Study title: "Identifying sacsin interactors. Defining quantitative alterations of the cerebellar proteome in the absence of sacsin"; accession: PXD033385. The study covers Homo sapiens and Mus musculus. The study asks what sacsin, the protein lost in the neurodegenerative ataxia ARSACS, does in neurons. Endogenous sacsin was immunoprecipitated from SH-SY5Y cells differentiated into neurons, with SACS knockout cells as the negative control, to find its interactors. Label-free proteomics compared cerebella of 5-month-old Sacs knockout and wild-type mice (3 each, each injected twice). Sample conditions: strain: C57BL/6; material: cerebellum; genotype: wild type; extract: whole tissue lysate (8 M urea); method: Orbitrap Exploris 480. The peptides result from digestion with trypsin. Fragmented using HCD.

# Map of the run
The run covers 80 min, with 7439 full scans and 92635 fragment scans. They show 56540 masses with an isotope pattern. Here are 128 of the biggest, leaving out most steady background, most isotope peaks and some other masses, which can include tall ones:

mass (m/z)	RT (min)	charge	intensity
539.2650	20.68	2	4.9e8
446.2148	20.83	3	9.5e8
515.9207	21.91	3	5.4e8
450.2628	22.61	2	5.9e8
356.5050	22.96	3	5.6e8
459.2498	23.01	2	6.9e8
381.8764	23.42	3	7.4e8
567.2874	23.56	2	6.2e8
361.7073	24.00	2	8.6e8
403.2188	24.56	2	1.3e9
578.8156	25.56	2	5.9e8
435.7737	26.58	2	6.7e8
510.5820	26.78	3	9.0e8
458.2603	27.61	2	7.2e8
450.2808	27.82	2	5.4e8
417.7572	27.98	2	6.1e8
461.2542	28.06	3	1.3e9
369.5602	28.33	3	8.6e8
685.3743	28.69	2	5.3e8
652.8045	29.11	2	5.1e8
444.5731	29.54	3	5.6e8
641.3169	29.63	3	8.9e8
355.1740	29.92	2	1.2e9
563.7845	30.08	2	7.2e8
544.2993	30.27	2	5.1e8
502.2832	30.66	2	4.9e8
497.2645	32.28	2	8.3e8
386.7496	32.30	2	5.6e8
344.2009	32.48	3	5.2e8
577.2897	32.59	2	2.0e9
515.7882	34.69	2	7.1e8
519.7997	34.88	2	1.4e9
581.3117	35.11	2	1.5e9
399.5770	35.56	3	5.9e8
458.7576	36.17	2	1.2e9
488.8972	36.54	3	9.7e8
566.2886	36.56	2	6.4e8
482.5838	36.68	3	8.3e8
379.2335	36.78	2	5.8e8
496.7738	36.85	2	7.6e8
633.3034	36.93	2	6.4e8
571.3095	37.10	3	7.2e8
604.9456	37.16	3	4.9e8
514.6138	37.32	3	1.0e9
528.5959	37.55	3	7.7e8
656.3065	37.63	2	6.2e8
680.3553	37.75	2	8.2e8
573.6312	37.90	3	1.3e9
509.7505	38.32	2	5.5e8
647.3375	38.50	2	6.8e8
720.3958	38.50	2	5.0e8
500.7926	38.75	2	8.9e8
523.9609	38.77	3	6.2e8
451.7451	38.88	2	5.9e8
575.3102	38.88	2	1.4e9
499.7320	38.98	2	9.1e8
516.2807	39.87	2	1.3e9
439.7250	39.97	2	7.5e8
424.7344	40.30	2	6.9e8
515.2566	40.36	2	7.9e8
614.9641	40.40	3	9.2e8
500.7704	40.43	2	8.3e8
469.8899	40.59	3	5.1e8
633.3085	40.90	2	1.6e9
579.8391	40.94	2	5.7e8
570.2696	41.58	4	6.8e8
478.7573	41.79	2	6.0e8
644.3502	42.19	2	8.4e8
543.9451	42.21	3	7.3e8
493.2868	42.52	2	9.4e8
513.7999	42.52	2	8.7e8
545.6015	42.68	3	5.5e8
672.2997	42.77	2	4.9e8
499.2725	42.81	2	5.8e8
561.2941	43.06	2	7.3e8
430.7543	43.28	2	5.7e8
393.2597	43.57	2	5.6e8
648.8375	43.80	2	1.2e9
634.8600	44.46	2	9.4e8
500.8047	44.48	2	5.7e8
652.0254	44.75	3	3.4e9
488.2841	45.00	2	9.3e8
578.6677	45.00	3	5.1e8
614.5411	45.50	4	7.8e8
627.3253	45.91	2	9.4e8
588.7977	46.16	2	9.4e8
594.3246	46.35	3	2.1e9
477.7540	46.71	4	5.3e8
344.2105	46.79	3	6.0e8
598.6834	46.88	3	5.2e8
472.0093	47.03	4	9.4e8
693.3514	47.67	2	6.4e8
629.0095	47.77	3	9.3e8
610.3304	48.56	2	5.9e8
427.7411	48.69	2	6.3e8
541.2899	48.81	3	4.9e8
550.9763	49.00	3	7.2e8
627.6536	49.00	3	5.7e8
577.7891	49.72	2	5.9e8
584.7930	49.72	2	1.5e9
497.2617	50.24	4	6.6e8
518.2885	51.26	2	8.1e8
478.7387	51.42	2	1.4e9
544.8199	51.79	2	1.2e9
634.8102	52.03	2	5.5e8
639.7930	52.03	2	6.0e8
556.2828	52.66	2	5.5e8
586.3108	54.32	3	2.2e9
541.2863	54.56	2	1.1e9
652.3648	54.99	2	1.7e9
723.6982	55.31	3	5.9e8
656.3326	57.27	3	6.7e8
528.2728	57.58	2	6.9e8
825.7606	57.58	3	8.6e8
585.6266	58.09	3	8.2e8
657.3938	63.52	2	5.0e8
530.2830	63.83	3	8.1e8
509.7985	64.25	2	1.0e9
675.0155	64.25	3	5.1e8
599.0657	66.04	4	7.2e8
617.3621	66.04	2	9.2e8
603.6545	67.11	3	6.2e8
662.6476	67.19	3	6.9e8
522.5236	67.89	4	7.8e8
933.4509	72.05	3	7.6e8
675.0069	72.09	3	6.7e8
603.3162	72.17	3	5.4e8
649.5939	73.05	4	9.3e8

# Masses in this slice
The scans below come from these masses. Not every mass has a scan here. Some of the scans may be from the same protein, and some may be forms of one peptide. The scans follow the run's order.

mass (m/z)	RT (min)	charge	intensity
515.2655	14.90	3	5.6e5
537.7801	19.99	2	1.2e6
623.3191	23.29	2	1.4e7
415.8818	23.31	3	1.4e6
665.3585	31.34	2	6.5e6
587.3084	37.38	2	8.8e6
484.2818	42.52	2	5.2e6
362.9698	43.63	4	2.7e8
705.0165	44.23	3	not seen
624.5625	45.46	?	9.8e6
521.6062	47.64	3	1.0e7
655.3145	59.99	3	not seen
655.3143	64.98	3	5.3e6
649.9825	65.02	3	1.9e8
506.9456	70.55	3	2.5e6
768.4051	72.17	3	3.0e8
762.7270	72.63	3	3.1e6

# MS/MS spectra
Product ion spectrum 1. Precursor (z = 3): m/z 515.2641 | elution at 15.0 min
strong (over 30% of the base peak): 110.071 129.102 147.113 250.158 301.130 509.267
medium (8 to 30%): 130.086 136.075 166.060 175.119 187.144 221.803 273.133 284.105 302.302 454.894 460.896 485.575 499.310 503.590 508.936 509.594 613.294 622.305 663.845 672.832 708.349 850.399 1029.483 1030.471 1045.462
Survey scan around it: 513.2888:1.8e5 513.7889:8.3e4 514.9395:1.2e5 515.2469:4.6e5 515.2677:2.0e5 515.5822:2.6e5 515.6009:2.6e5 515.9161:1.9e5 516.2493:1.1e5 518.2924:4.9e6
Putative peptide: KATGVSAEDADPRAR [0.90]
From: Oxidation resistance protein 1 (Oxr1, Q4KMM3)
Assigned peaks: y1 at 175.119, y4++ at 250.158, y4 at 499.310, prec-H2O+++ at 509.267, prec-NH3+++ at 509.594, y12-H2O++ at 613.294, y12++ at 622.305, y13++ at 672.832, y14++ at 708.349, b11 at 1045.462

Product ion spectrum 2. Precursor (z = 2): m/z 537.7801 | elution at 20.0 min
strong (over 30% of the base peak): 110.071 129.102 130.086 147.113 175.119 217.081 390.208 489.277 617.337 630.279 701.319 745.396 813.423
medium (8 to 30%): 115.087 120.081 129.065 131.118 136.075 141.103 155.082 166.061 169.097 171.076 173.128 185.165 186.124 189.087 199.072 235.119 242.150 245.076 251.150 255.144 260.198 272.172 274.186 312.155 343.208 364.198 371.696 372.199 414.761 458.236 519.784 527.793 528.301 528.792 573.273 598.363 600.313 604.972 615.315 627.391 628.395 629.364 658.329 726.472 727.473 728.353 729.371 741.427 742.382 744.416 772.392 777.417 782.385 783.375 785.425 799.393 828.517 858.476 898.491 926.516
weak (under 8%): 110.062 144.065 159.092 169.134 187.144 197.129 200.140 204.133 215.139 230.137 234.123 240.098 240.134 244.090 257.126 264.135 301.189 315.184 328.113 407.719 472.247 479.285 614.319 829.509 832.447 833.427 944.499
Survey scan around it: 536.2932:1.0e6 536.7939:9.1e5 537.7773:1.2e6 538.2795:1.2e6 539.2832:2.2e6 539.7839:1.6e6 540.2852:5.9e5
Putative peptide: DTIQQVSQR [0.99]
From: Oxidation resistance protein 1 (Oxr1, Q4KMM3)
Assigned peaks: y1 at 175.119, a2 at 189.087, b2-H2O at 199.072, b2 at 217.081, b3-H2O at 312.155, y6-H2O++ at 364.198, y3-H2O at 372.199, y3 at 390.208, y4-NH3 at 472.247, y4 at 489.277, y5-NH3 at 600.313, y5 at 617.337, y6 at 745.396, b7 at 772.392, y7 at 858.476

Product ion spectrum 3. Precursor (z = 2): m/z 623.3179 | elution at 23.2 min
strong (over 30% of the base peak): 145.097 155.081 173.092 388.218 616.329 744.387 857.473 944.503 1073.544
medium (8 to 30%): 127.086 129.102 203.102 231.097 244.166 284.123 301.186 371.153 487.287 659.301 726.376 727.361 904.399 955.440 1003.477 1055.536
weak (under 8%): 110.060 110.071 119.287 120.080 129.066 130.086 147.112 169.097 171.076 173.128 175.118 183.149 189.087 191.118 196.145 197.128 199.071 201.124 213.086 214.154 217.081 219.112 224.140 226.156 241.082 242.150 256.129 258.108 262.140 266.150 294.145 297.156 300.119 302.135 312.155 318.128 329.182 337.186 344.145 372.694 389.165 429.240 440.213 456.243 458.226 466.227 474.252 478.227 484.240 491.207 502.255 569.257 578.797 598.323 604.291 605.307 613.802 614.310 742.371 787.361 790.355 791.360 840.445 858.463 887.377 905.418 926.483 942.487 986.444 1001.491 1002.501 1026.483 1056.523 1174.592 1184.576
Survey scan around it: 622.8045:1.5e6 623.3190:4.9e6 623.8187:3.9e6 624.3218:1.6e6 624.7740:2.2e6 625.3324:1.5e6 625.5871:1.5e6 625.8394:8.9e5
Putative peptide: ATESLQEVSGPK [0.99]
From: Oxidation resistance protein 1 (Oxr1, Q4KMM3)
Assigned peaks: y1-H2O at 129.102, y1-NH3 at 130.086, a2 at 145.097, y1 at 147.112, b2-H2O at 155.081, b2 at 173.092, internal SL-CO at 173.128, internal ES-CO at 189.087, internal ES-H2O at 199.071, internal SL at 201.124, internal TE-CO at 203.102, internal TE-H2O at 213.086, internal LQ-CO at 214.154, internal ES at 217.081, y2-H2O at 226.156, internal TE at 231.097, internal LQ at 242.150, y2 at 244.166, internal QE at 258.108, b3-H2O at 284.123, internal TES-H2O at 300.119, y3 at 301.186, b3 at 302.135, internal TES at 318.128, internal SLQ at 329.182, b4-H2O at 371.153, y7++ at 372.694, y4 at 388.218, b4 at 389.165, y8++ at 429.240, internal ESLQ at 458.226, a5 at 474.252, b5-H2O at 484.240, y5 at 487.287, b5 at 502.255, y11-H2O++ at 578.797, y6-H2O at 598.323, prec-H2O++ at 614.310, y6 at 616.329, y7-H2O at 726.376, y7-NH3 at 727.361, y7 at 744.387, y8-NH3 at 840.445, y8 at 857.473, y9 at 944.503, y10-H2O at 1055.536, y10-NH3 at 1056.523, y10 at 1073.544, y11 at 1174.592

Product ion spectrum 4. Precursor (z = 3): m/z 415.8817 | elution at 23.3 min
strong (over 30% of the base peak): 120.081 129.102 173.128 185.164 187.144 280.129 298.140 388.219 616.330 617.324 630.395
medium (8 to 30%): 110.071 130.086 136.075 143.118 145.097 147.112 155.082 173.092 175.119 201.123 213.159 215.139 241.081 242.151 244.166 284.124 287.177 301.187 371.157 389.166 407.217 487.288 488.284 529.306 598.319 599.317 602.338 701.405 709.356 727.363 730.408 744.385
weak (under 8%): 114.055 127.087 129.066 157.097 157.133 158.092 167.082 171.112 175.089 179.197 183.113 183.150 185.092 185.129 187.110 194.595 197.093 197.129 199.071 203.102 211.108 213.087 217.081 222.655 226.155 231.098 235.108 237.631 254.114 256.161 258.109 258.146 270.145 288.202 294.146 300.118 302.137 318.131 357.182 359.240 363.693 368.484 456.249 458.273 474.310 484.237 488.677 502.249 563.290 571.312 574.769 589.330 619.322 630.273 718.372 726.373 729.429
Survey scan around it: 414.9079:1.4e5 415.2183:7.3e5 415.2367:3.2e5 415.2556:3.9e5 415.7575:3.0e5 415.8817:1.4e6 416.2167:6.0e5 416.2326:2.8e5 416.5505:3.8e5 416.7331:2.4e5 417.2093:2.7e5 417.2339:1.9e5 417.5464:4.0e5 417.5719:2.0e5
The same neutral mass as scan 3, in a different charge state and at about the same time. Recurring here: that scan's b5, y1, y2, y3, y4, y5, y6 and y7.
Putative peptide: ATESLQEVSGPK [0.99]
From: Oxidation resistance protein 1 (Oxr1, Q4KMM3)
Assigned peaks: y1-H2O at 129.102, y1-NH3 at 130.086, a2 at 145.097, y1 at 147.112, b2-H2O at 155.082, b2 at 173.092, y2-H2O at 226.155, y2 at 244.166, b3-H2O at 284.124, internal TES-H2O at 300.118, y3 at 301.187, b3 at 302.137, internal TES at 318.131, y7-H2O++ at 363.693, b4-H2O at 371.157, y4 at 388.219, b4 at 389.166, b5-H2O at 484.237, y5 at 487.288, b5 at 502.249, y6-H2O at 598.319, y6 at 616.330, y7-H2O at 726.373, y7-NH3 at 727.363, y7 at 744.385

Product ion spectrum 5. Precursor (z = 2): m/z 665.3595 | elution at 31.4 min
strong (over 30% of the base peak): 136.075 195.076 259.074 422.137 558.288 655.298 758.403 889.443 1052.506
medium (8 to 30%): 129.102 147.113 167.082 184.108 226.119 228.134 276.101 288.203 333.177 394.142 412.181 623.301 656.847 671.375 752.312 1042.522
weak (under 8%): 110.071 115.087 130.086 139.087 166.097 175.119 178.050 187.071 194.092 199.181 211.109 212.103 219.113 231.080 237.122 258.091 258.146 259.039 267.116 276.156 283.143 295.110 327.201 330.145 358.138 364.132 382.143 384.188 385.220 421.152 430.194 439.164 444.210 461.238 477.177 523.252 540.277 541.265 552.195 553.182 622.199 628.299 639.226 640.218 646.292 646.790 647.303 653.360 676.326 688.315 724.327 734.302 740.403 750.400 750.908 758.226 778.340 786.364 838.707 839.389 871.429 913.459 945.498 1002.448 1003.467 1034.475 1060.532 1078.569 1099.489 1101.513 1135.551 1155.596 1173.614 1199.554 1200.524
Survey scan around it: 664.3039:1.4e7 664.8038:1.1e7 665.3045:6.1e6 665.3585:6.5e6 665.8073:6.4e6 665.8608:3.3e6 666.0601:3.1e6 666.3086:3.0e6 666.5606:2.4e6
Putative peptide: RIDALNTEELR [0.90]
From: Oxidation resistance protein 1 (Oxr1, Q4KMM3)
Assigned peaks: y1 at 175.119, y2 at 288.203, b3 at 385.220, prec-NH3++ at 656.847, b8 at 913.459, y8 at 945.498, b9 at 1042.522, y9 at 1060.532, b10 at 1155.596, y10 at 1173.614
Probably mixed in: QM[+15.9949]YMSLPQGEK (2+, m/z 664.30): y1 at 147.113, b2 at 276.101, y2 at 276.156, y3 at 333.177, b3 at 439.164, y4 at 461.238, y5 at 558.288, y6 at 671.375, y7 at 758.403, y8 at 889.443, y9 at 1052.506

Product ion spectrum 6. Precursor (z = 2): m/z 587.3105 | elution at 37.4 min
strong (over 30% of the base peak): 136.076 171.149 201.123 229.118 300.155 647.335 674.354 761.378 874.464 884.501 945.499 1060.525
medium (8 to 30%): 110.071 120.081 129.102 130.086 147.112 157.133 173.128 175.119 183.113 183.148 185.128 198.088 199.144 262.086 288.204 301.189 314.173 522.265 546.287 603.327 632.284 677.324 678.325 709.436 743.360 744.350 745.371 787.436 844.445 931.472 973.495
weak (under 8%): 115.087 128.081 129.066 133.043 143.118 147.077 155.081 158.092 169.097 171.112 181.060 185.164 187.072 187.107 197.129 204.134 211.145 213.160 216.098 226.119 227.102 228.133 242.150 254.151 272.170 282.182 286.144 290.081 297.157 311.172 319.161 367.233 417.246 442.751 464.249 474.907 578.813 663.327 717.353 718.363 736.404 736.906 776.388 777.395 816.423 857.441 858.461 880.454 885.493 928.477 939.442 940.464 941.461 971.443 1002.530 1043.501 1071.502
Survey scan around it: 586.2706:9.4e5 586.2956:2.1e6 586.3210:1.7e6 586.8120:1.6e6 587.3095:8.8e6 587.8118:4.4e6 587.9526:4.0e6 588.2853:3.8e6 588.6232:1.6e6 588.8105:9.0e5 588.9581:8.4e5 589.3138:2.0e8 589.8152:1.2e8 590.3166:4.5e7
Relative to scan 5, this peptide measures about 156.10 Da lighter. Recurring here: that scan's y1, y2, y8 and y9. Shifted by that mass: that scan's b3 to 229.118 (b2 here).
Putative peptide: IDALNTEELR [0.99]
From: Oxidation resistance protein 1 (Oxr1, Q4KMM3)
Assigned peaks: internal AL-CO at 157.133, y1-NH3 at 158.092, y1 at 175.119, internal AL at 185.128, internal DA at 187.072, internal NT-H2O at 198.088, a2 at 201.123, internal NT at 216.098, internal LN at 228.133, b2 at 229.118, y2 at 288.204, b3 at 300.155, y3 at 417.246, y8-H2O++ at 464.249, y4 at 546.287, y5 at 647.335, y6-NH3 at 744.350, y6 at 761.378, y7-NH3 at 857.441, y7 at 874.464, y8-NH3 at 928.477, y8 at 945.499, y9-NH3 at 1043.501, y9 at 1060.525
Probably mixed in: VVDALGNAIDGK (2+, m/z 586.32): y1 at 147.112, b2 at 199.144, y2 at 204.134, b3 at 314.173, y3 at 319.161, y9 at 858.461, y10 at 973.495

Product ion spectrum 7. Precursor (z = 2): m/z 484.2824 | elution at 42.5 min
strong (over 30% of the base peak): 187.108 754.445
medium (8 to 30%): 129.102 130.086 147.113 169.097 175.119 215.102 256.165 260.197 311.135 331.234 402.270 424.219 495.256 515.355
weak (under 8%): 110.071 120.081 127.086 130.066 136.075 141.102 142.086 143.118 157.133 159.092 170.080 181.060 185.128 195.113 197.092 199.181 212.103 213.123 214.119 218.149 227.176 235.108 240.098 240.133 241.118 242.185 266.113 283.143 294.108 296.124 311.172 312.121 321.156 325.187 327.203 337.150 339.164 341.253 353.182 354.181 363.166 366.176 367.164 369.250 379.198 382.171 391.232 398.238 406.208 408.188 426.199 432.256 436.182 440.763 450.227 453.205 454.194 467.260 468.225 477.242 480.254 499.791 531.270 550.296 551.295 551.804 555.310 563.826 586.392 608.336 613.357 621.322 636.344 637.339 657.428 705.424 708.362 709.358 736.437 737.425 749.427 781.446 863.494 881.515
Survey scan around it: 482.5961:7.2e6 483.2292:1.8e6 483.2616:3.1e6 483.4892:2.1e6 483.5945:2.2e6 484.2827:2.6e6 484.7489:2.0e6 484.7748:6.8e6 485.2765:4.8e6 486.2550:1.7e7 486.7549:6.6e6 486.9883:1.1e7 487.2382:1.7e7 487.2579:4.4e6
Putative peptide: D[-18.0106]VNAAIAAIK [0.70]
From: Tubulin alpha-4A chain (Tuba4a, P68368), if the peptide is right
Assigned peaks: y1-H2O at 129.102, y1-NH3 at 130.086, y1 at 147.113, a2 at 169.097, b2 at 197.092, y2-H2O at 242.185, internal AAI at 256.165, y2 at 260.197, a3 at 283.143, b3-NH3 at 294.108, b3 at 311.135, internal AAIA at 327.203, y3 at 331.234, internal IAAI at 369.250, b4 at 382.171, y4 at 402.270, b5-NH3 at 436.182, b5 at 453.205, y5 at 515.355, y6 at 586.392, y7 at 657.428, b8 at 708.362, y8-NH3 at 754.445

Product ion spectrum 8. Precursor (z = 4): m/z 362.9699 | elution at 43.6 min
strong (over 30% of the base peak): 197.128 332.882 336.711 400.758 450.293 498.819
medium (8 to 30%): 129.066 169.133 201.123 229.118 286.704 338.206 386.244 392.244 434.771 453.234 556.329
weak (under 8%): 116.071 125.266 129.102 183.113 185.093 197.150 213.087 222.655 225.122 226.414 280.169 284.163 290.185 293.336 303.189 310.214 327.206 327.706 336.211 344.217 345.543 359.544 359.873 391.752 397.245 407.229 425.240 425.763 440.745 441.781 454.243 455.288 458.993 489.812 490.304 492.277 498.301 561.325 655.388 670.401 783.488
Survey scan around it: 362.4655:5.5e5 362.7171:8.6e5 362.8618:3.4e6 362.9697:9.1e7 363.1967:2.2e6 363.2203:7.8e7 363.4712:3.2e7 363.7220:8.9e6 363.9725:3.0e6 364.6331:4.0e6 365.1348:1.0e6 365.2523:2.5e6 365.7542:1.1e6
Putative peptide: [-18.0106]-EIIDPVLDRIRK [0.70]
From: Tubulin alpha-4A chain (Tuba4a, P68368), if the peptide is right
Assigned peaks: y1-H2O at 129.102, internal DP-CO at 185.093, a2 at 197.128, internal ID-CO at 201.123, internal DP at 213.087, b2 at 225.122, internal ID at 229.118, y4++ at 286.704, a3 at 310.214, y8+++ at 332.882, b3 at 338.206, y5++ at 344.217, y6-H2O++ at 391.752, y6-NH3++ at 392.244, y6++ at 400.758, a4 at 425.240, y7-NH3++ at 441.781, y7++ at 450.293, b4 at 453.234, y8-H2O++ at 489.812, y8-NH3++ at 490.304, internal LDRI at 498.301, y8++ at 498.819, y9++ at 556.329, y5-NH3 at 670.401, y6-NH3 at 783.488

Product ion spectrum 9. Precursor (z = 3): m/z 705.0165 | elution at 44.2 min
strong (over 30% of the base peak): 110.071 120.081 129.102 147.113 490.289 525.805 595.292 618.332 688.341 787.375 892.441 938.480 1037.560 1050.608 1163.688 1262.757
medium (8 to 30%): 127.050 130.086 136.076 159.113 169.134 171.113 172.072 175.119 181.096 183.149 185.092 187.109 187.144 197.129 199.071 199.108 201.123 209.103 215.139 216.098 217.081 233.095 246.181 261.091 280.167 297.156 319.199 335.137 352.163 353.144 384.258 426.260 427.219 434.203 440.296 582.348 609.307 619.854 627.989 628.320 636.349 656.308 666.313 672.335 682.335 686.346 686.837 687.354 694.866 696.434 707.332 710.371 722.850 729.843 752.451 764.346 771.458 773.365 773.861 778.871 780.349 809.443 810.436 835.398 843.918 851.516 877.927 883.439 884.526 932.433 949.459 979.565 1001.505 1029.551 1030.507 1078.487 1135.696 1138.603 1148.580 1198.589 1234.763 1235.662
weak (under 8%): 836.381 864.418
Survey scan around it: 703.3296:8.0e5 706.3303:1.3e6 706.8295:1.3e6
Putative peptide: ESLPIELDQLSGRGSC[+57.0215]HSK [0.90]
From: Oxidation resistance protein 1 (Oxr1, Q4KMM3)
Assigned peaks: Imm-H at 110.071, y1-H2O at 129.102, y1-NH3 at 130.086, y1 at 147.113, b2-H2O at 199.071, b2 at 217.081, b4 at 427.219, y12++ at 666.313, y13++ at 722.850, y14-NH3++ at 778.871, y14++ at 787.375, y15-NH3++ at 835.398, y15++ at 843.918, y16-H2O++ at 883.439, y16++ at 892.441, b10 at 1138.603, y11-H2O at 1198.589

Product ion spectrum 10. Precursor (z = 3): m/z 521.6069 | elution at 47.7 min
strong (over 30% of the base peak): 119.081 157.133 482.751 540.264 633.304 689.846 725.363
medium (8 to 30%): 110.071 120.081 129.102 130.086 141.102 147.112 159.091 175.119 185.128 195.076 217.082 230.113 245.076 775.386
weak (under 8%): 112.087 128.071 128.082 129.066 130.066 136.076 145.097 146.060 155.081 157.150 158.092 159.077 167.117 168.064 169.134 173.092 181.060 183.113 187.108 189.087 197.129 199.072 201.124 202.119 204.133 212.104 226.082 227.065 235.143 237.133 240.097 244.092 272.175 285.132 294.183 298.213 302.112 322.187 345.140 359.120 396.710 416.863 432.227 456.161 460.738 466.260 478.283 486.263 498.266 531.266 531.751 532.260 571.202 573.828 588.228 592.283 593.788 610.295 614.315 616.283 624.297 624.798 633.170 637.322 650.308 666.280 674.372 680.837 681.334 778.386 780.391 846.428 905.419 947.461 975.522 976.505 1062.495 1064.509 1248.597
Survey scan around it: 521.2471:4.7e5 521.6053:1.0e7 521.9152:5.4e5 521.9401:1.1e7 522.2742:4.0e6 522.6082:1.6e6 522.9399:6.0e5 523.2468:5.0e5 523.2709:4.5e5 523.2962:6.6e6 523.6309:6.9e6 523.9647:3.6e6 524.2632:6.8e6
Putative peptide: LAIWDTAGQERFR [0.99]
From: Ras-related protein Rab-18 (Rab18, P35293)
Assigned peaks: Imm-R-NH3 at 112.087, Imm-F at 120.081, internal AG at 129.066, internal TA-CO at 145.097, internal TA-H2O at 155.081, a2 at 157.133, y1-NH3 at 158.092, Imm-W at 159.091, b2-H2O at 167.117, internal TA at 173.092, y1 at 175.119, b2 at 185.128, internal DT-CO at 189.087, internal DT-H2O at 199.072, internal TAG-H2O at 212.104, internal DT at 217.082, internal TAG at 230.113, b3 at 298.213, internal WD at 302.112, y2 at 322.187, internal DTAG at 345.140, y6++ at 396.710, y7++ at 432.227, y3 at 478.283, y8++ at 482.751, y9-NH3++ at 531.751, y9++ at 540.264, y10-H2O++ at 624.297, y10++ at 633.304, y11-H2O++ at 680.837, y11-NH3++ at 681.334, y11++ at 689.846, y12++ at 725.363, y6-NH3 at 775.386, y7-NH3 at 846.428, y8-NH3 at 947.461, y9-NH3 at 1062.495

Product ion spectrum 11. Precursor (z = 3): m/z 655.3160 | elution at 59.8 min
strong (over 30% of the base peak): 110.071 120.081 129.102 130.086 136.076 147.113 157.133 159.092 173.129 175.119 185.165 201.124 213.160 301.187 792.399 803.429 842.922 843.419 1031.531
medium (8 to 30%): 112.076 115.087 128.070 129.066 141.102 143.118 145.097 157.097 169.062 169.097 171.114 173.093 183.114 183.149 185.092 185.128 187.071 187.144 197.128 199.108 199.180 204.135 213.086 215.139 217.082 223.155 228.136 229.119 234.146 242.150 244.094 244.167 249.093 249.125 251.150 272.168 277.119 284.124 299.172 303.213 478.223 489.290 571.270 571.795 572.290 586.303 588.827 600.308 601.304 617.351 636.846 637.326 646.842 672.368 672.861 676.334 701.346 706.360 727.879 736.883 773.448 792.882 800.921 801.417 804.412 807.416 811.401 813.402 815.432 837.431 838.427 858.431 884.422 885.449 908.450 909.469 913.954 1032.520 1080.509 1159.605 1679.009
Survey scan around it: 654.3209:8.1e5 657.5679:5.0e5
Putative peptide: M[+15.9949]TDQEAIQDLWQWRK [0.99]
From: Nucleophosmin (Npm1, Q61937)
Assigned peaks: y1-H2O at 129.102, y1-NH3 at 130.086, y1 at 147.113, Imm-W at 159.092, b2-CH4SO at 185.092, b2 at 249.093, y2 at 303.213, y3 at 489.290, y8-NH3++ at 571.795, y4 at 617.351, y9++ at 636.846, y10++ at 672.368, y11-H2O++ at 727.879, y11++ at 736.883, y12-NH3++ at 792.399, y12++ at 800.921, y12++ 13C at 801.417, y5 at 803.429, y13++ at 858.431, y7 at 1031.531, y8 at 1159.605

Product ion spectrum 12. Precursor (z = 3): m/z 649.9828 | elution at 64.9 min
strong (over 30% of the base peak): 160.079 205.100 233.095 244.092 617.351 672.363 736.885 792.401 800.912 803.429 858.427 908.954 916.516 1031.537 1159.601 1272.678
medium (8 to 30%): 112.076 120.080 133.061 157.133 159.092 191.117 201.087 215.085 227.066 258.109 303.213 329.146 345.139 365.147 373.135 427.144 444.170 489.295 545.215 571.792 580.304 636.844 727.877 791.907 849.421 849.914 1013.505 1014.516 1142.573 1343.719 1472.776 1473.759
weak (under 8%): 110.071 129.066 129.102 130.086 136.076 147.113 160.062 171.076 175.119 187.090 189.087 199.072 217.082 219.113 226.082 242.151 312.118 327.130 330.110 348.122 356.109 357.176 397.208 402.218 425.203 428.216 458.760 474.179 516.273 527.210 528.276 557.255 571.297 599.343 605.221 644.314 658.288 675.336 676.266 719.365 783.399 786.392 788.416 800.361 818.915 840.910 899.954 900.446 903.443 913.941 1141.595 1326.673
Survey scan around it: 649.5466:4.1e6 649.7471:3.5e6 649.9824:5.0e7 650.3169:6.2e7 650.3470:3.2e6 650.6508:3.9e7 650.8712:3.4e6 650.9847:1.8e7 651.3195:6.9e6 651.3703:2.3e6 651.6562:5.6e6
Against scan 11, the neutral mass is about 16.00 Da lighter. The peaks in common include that scan's y5, y7, y8, y9++, y10++, y11++, y12++ and y13++. Moved by the same mass: that scan's b2 to 233.095.
Putative peptide: MTDQEAIQDLWQWRK [0.99]
From: Nucleophosmin (Npm1, Q61937)
Assigned peaks: y1-H2O at 129.102, y1-NH3 at 130.086, y1 at 147.113, Imm-W at 159.092, internal TD-CO at 189.087, internal TD-H2O at 199.072, internal EA at 201.087, a2 at 205.100, b2-H2O at 215.085, internal TD at 217.082, b2 at 233.095, internal IQ at 242.151, internal DQ at 244.092, internal QE at 258.109, y2 at 303.213, internal TDQ-H2O at 327.130, internal QEA at 329.146, b3-H2O at 330.110, internal TDQ at 345.139, b3 at 348.122, internal IQD at 357.176, internal DQE at 373.135, y5++ at 402.218, internal AIQD at 428.216, internal DQEA at 444.170, y6++ at 458.760, internal TDQE at 474.179, y3 at 489.295, y7++ at 516.273, y8-H2O++ at 571.297, y8-NH3++ at 571.792, y8++ at 580.304, y4-H2O at 599.343, b5 at 605.221, y4 at 617.351, y9++ at 636.844, prec-NH3+++ at 644.314, y10++ at 672.363, b6 at 676.266, y11-H2O++ at 727.877, y11++ at 736.885, y12-H2O++ at 791.907, y12-NH3++ at 792.401, y12++ at 800.912, y5 at 803.429, y13-H2O++ at 849.421, y13-NH3++ at 849.914, y13++ at 858.427, y14-H2O++ at 899.954, y14-NH3++ at 900.446, y14++ at 908.954, y6 at 916.516, y7-NH3 at 1014.516, y7 at 1031.537, y8-H2O at 1141.595, y8-NH3 at 1142.573, y8 at 1159.601, y9 at 1272.678, y10 at 1343.719, y11 at 1472.776

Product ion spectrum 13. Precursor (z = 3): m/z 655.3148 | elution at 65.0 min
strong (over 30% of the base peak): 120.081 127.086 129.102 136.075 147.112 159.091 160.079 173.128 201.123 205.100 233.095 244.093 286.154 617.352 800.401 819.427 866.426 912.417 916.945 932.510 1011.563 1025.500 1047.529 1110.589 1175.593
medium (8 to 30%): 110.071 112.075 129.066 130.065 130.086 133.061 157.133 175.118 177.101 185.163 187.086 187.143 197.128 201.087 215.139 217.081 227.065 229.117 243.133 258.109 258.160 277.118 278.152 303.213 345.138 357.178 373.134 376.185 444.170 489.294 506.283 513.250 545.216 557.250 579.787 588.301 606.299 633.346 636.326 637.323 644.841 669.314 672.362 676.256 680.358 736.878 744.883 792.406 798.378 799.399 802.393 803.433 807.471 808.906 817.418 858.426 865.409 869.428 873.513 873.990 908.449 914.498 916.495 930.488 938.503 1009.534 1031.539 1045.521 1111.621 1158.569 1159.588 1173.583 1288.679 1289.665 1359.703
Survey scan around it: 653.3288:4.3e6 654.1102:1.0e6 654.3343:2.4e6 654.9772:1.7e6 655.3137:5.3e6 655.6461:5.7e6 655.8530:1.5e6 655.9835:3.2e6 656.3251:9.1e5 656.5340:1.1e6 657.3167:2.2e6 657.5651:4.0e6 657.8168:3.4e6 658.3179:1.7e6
Same precursor as scan 11, but 5 min later. A modification may sit on another residue here, which would move the fragments between the two sites. Recurring here: that scan's y1, y2, y3 and y4.
Putative peptide: MTDQEAIQDLW[+15.9949]QWRK [0.70]
From: Nucleophosmin (Npm1, Q61937), if the peptide is right
Assigned peaks: y1-H2O at 129.102, y1-NH3 at 130.086, y1 at 147.112, Imm-W at 159.091, a2 at 205.100, b2 at 233.095, y2 at 303.213, internal TDQ at 345.138, internal IQD at 357.178, internal DQE at 373.134, internal DQEA at 444.170, y3 at 489.294, y8-NH3++ at 579.787, y8++ at 588.301, y4 at 617.352, y9-NH3++ at 636.326, y9++ at 644.841, b6 at 676.256, y10++ at 680.358, y11++ at 744.883, y12-NH3++ at 800.401, y5-NH3 at 802.393, y12++ at 808.906, y5 at 819.427, y13++ at 866.426, y14++ at 916.945, y6 at 932.510, y7 at 1047.529, y8-NH3 at 1158.569, y8 at 1175.593, y9 at 1288.679, y10 at 1359.703

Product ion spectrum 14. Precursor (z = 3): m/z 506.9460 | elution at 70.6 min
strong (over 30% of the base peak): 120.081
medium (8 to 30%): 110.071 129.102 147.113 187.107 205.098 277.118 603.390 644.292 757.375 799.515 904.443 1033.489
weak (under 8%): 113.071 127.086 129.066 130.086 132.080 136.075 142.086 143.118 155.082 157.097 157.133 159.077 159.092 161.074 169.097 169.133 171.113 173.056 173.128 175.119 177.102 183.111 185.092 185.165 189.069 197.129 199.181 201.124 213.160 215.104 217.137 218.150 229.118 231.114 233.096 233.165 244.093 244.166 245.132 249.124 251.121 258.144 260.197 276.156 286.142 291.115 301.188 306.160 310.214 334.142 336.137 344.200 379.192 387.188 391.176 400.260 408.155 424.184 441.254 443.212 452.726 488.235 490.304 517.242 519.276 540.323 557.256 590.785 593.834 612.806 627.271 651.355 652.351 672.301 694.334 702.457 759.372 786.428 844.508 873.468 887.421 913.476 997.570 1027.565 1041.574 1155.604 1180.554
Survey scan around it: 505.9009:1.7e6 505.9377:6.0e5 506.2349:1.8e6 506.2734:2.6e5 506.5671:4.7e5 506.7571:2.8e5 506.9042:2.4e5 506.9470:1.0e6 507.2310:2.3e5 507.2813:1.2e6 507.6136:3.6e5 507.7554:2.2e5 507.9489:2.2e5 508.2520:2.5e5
Putative peptide: TMTGLDTPVLMVIK [0.99]
From: Oxidation resistance protein 1 (Oxr1, Q4KMM3)
Assigned peaks: y1-H2O at 129.102, y1-NH3 at 130.086, y1 at 147.113, a2 at 205.098, b2 at 233.096, y2 at 260.197, b3 at 334.142, y7++ at 400.260, y4 at 490.304, y5 at 603.390, y6 at 702.457, y7 at 799.515, y9-H2O at 997.570

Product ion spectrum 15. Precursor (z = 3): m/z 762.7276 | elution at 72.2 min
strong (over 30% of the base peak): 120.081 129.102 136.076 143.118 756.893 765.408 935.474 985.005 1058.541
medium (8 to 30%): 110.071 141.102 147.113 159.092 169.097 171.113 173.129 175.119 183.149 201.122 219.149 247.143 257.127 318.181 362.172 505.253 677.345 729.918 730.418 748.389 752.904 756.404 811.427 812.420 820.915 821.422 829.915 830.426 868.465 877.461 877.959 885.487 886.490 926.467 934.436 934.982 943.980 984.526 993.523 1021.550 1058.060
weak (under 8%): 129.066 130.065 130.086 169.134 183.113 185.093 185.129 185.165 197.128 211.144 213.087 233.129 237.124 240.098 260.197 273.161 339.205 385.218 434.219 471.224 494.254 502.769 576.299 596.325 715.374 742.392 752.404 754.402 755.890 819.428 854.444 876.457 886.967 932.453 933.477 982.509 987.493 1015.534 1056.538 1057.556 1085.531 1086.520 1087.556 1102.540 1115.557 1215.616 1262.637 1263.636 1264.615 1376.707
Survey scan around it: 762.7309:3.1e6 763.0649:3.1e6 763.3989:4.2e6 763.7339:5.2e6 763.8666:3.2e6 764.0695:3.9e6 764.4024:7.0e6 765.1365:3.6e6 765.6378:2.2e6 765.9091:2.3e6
Putative peptide: no reliable match

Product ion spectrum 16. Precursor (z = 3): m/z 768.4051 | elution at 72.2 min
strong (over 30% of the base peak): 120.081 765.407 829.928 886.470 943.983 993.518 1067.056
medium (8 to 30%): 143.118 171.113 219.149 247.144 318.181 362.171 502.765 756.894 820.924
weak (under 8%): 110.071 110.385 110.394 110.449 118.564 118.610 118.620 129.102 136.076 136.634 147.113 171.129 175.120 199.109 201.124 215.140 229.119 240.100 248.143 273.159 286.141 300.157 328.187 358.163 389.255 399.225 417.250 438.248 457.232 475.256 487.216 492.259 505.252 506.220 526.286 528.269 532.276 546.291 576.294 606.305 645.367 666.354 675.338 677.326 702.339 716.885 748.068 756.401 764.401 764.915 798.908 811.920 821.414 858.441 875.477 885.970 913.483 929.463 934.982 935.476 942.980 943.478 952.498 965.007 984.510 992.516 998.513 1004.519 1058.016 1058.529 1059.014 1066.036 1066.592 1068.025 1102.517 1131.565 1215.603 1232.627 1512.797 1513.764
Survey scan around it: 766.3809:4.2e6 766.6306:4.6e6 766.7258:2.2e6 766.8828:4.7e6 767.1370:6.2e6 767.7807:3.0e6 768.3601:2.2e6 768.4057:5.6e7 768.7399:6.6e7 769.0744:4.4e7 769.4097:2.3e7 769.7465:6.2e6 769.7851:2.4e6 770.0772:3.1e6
Putative peptide: AVFVDLEPTVIDEIRNGPYR [0.99]
From: Tubulin alpha-4A chain (Tuba4a, P68368)
Assigned peaks: Imm-F at 120.081, Imm-Y at 136.076, a2 at 143.118, b2 at 171.113, y1 at 175.120, internal PT at 199.109, internal TV at 201.124, internal VF-CO at 219.149, internal DL at 229.119, internal VF at 247.144, b3 at 318.181, internal VDL at 328.187, internal DLE at 358.163, internal FVD at 362.171, a4 at 389.255, b4 at 417.250, y7++ at 438.248, internal VDLE at 457.232, internal FVDL at 475.256, y4 at 492.259, y8++ at 502.765, internal PTVID at 526.286, b5 at 532.276, y5 at 606.305, b6 at 645.367, y11++ at 666.354, y12++ at 716.885, b7-H2O at 756.401, y13-NH3++ at 756.894, y13++ at 765.407, y14-H2O++ at 820.924, y14-NH3++ at 821.414, y14++ at 829.928, y7-NH3 at 858.441, y7 at 875.477, y15++ at 886.470, b17++ at 934.982, y16-NH3++ at 935.476, y16++ at 943.983, y17-H2O++ at 984.510, y17++ at 993.518, y8 at 1004.519, y18-NH3++ at 1058.529, y18++ at 1067.056, y9-NH3 at 1102.517, y10-NH3 at 1215.603, y10 at 1232.627, y13-NH3 at 1512.797

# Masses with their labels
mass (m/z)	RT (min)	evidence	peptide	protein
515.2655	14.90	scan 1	KATGVSAEDADPRAR	Oxr1
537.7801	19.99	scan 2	DTIQQVSQR	Oxr1
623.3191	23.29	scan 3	ATESLQEVSGPK	Oxr1
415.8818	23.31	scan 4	ATESLQEVSGPK	Oxr1
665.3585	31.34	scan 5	RIDALNTEELR	Oxr1
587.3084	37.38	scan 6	IDALNTEELR	Oxr1
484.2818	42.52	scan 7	D[-18.0106]VNAAIAAIK (uncertain)	Tuba4a, if the peptide is right
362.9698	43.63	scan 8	[-18.0106]-EIIDPVLDRIRK (uncertain)	Tuba4a, if the peptide is right
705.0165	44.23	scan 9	ESLPIELDQLSGRGSC[+57.0215]HSK	Oxr1
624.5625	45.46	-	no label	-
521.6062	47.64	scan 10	LAIWDTAGQERFR	Rab18
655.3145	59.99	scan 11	M[+15.9949]TDQEAIQDLWQWRK	Npm1
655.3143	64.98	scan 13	MTDQEAIQDLW[+15.9949]QWRK (uncertain)	Npm1, if the peptide is right
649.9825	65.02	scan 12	MTDQEAIQDLWQWRK	Npm1
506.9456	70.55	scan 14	TMTGLDTPVLMVIK	Oxr1
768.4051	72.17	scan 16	AVFVDLEPTVIDEIRNGPYR	Tuba4a
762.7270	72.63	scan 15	no label	-

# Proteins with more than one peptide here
- Scans 1, 2, 3, 4, 5, 6, 9 and 14: 7 peptides of Oxidation resistance protein 1 (Oxr1, Q4KMM3). These scans cover residues 284-317, 420-431, 512-520, 655-665 and 747-760 of its 866 residues.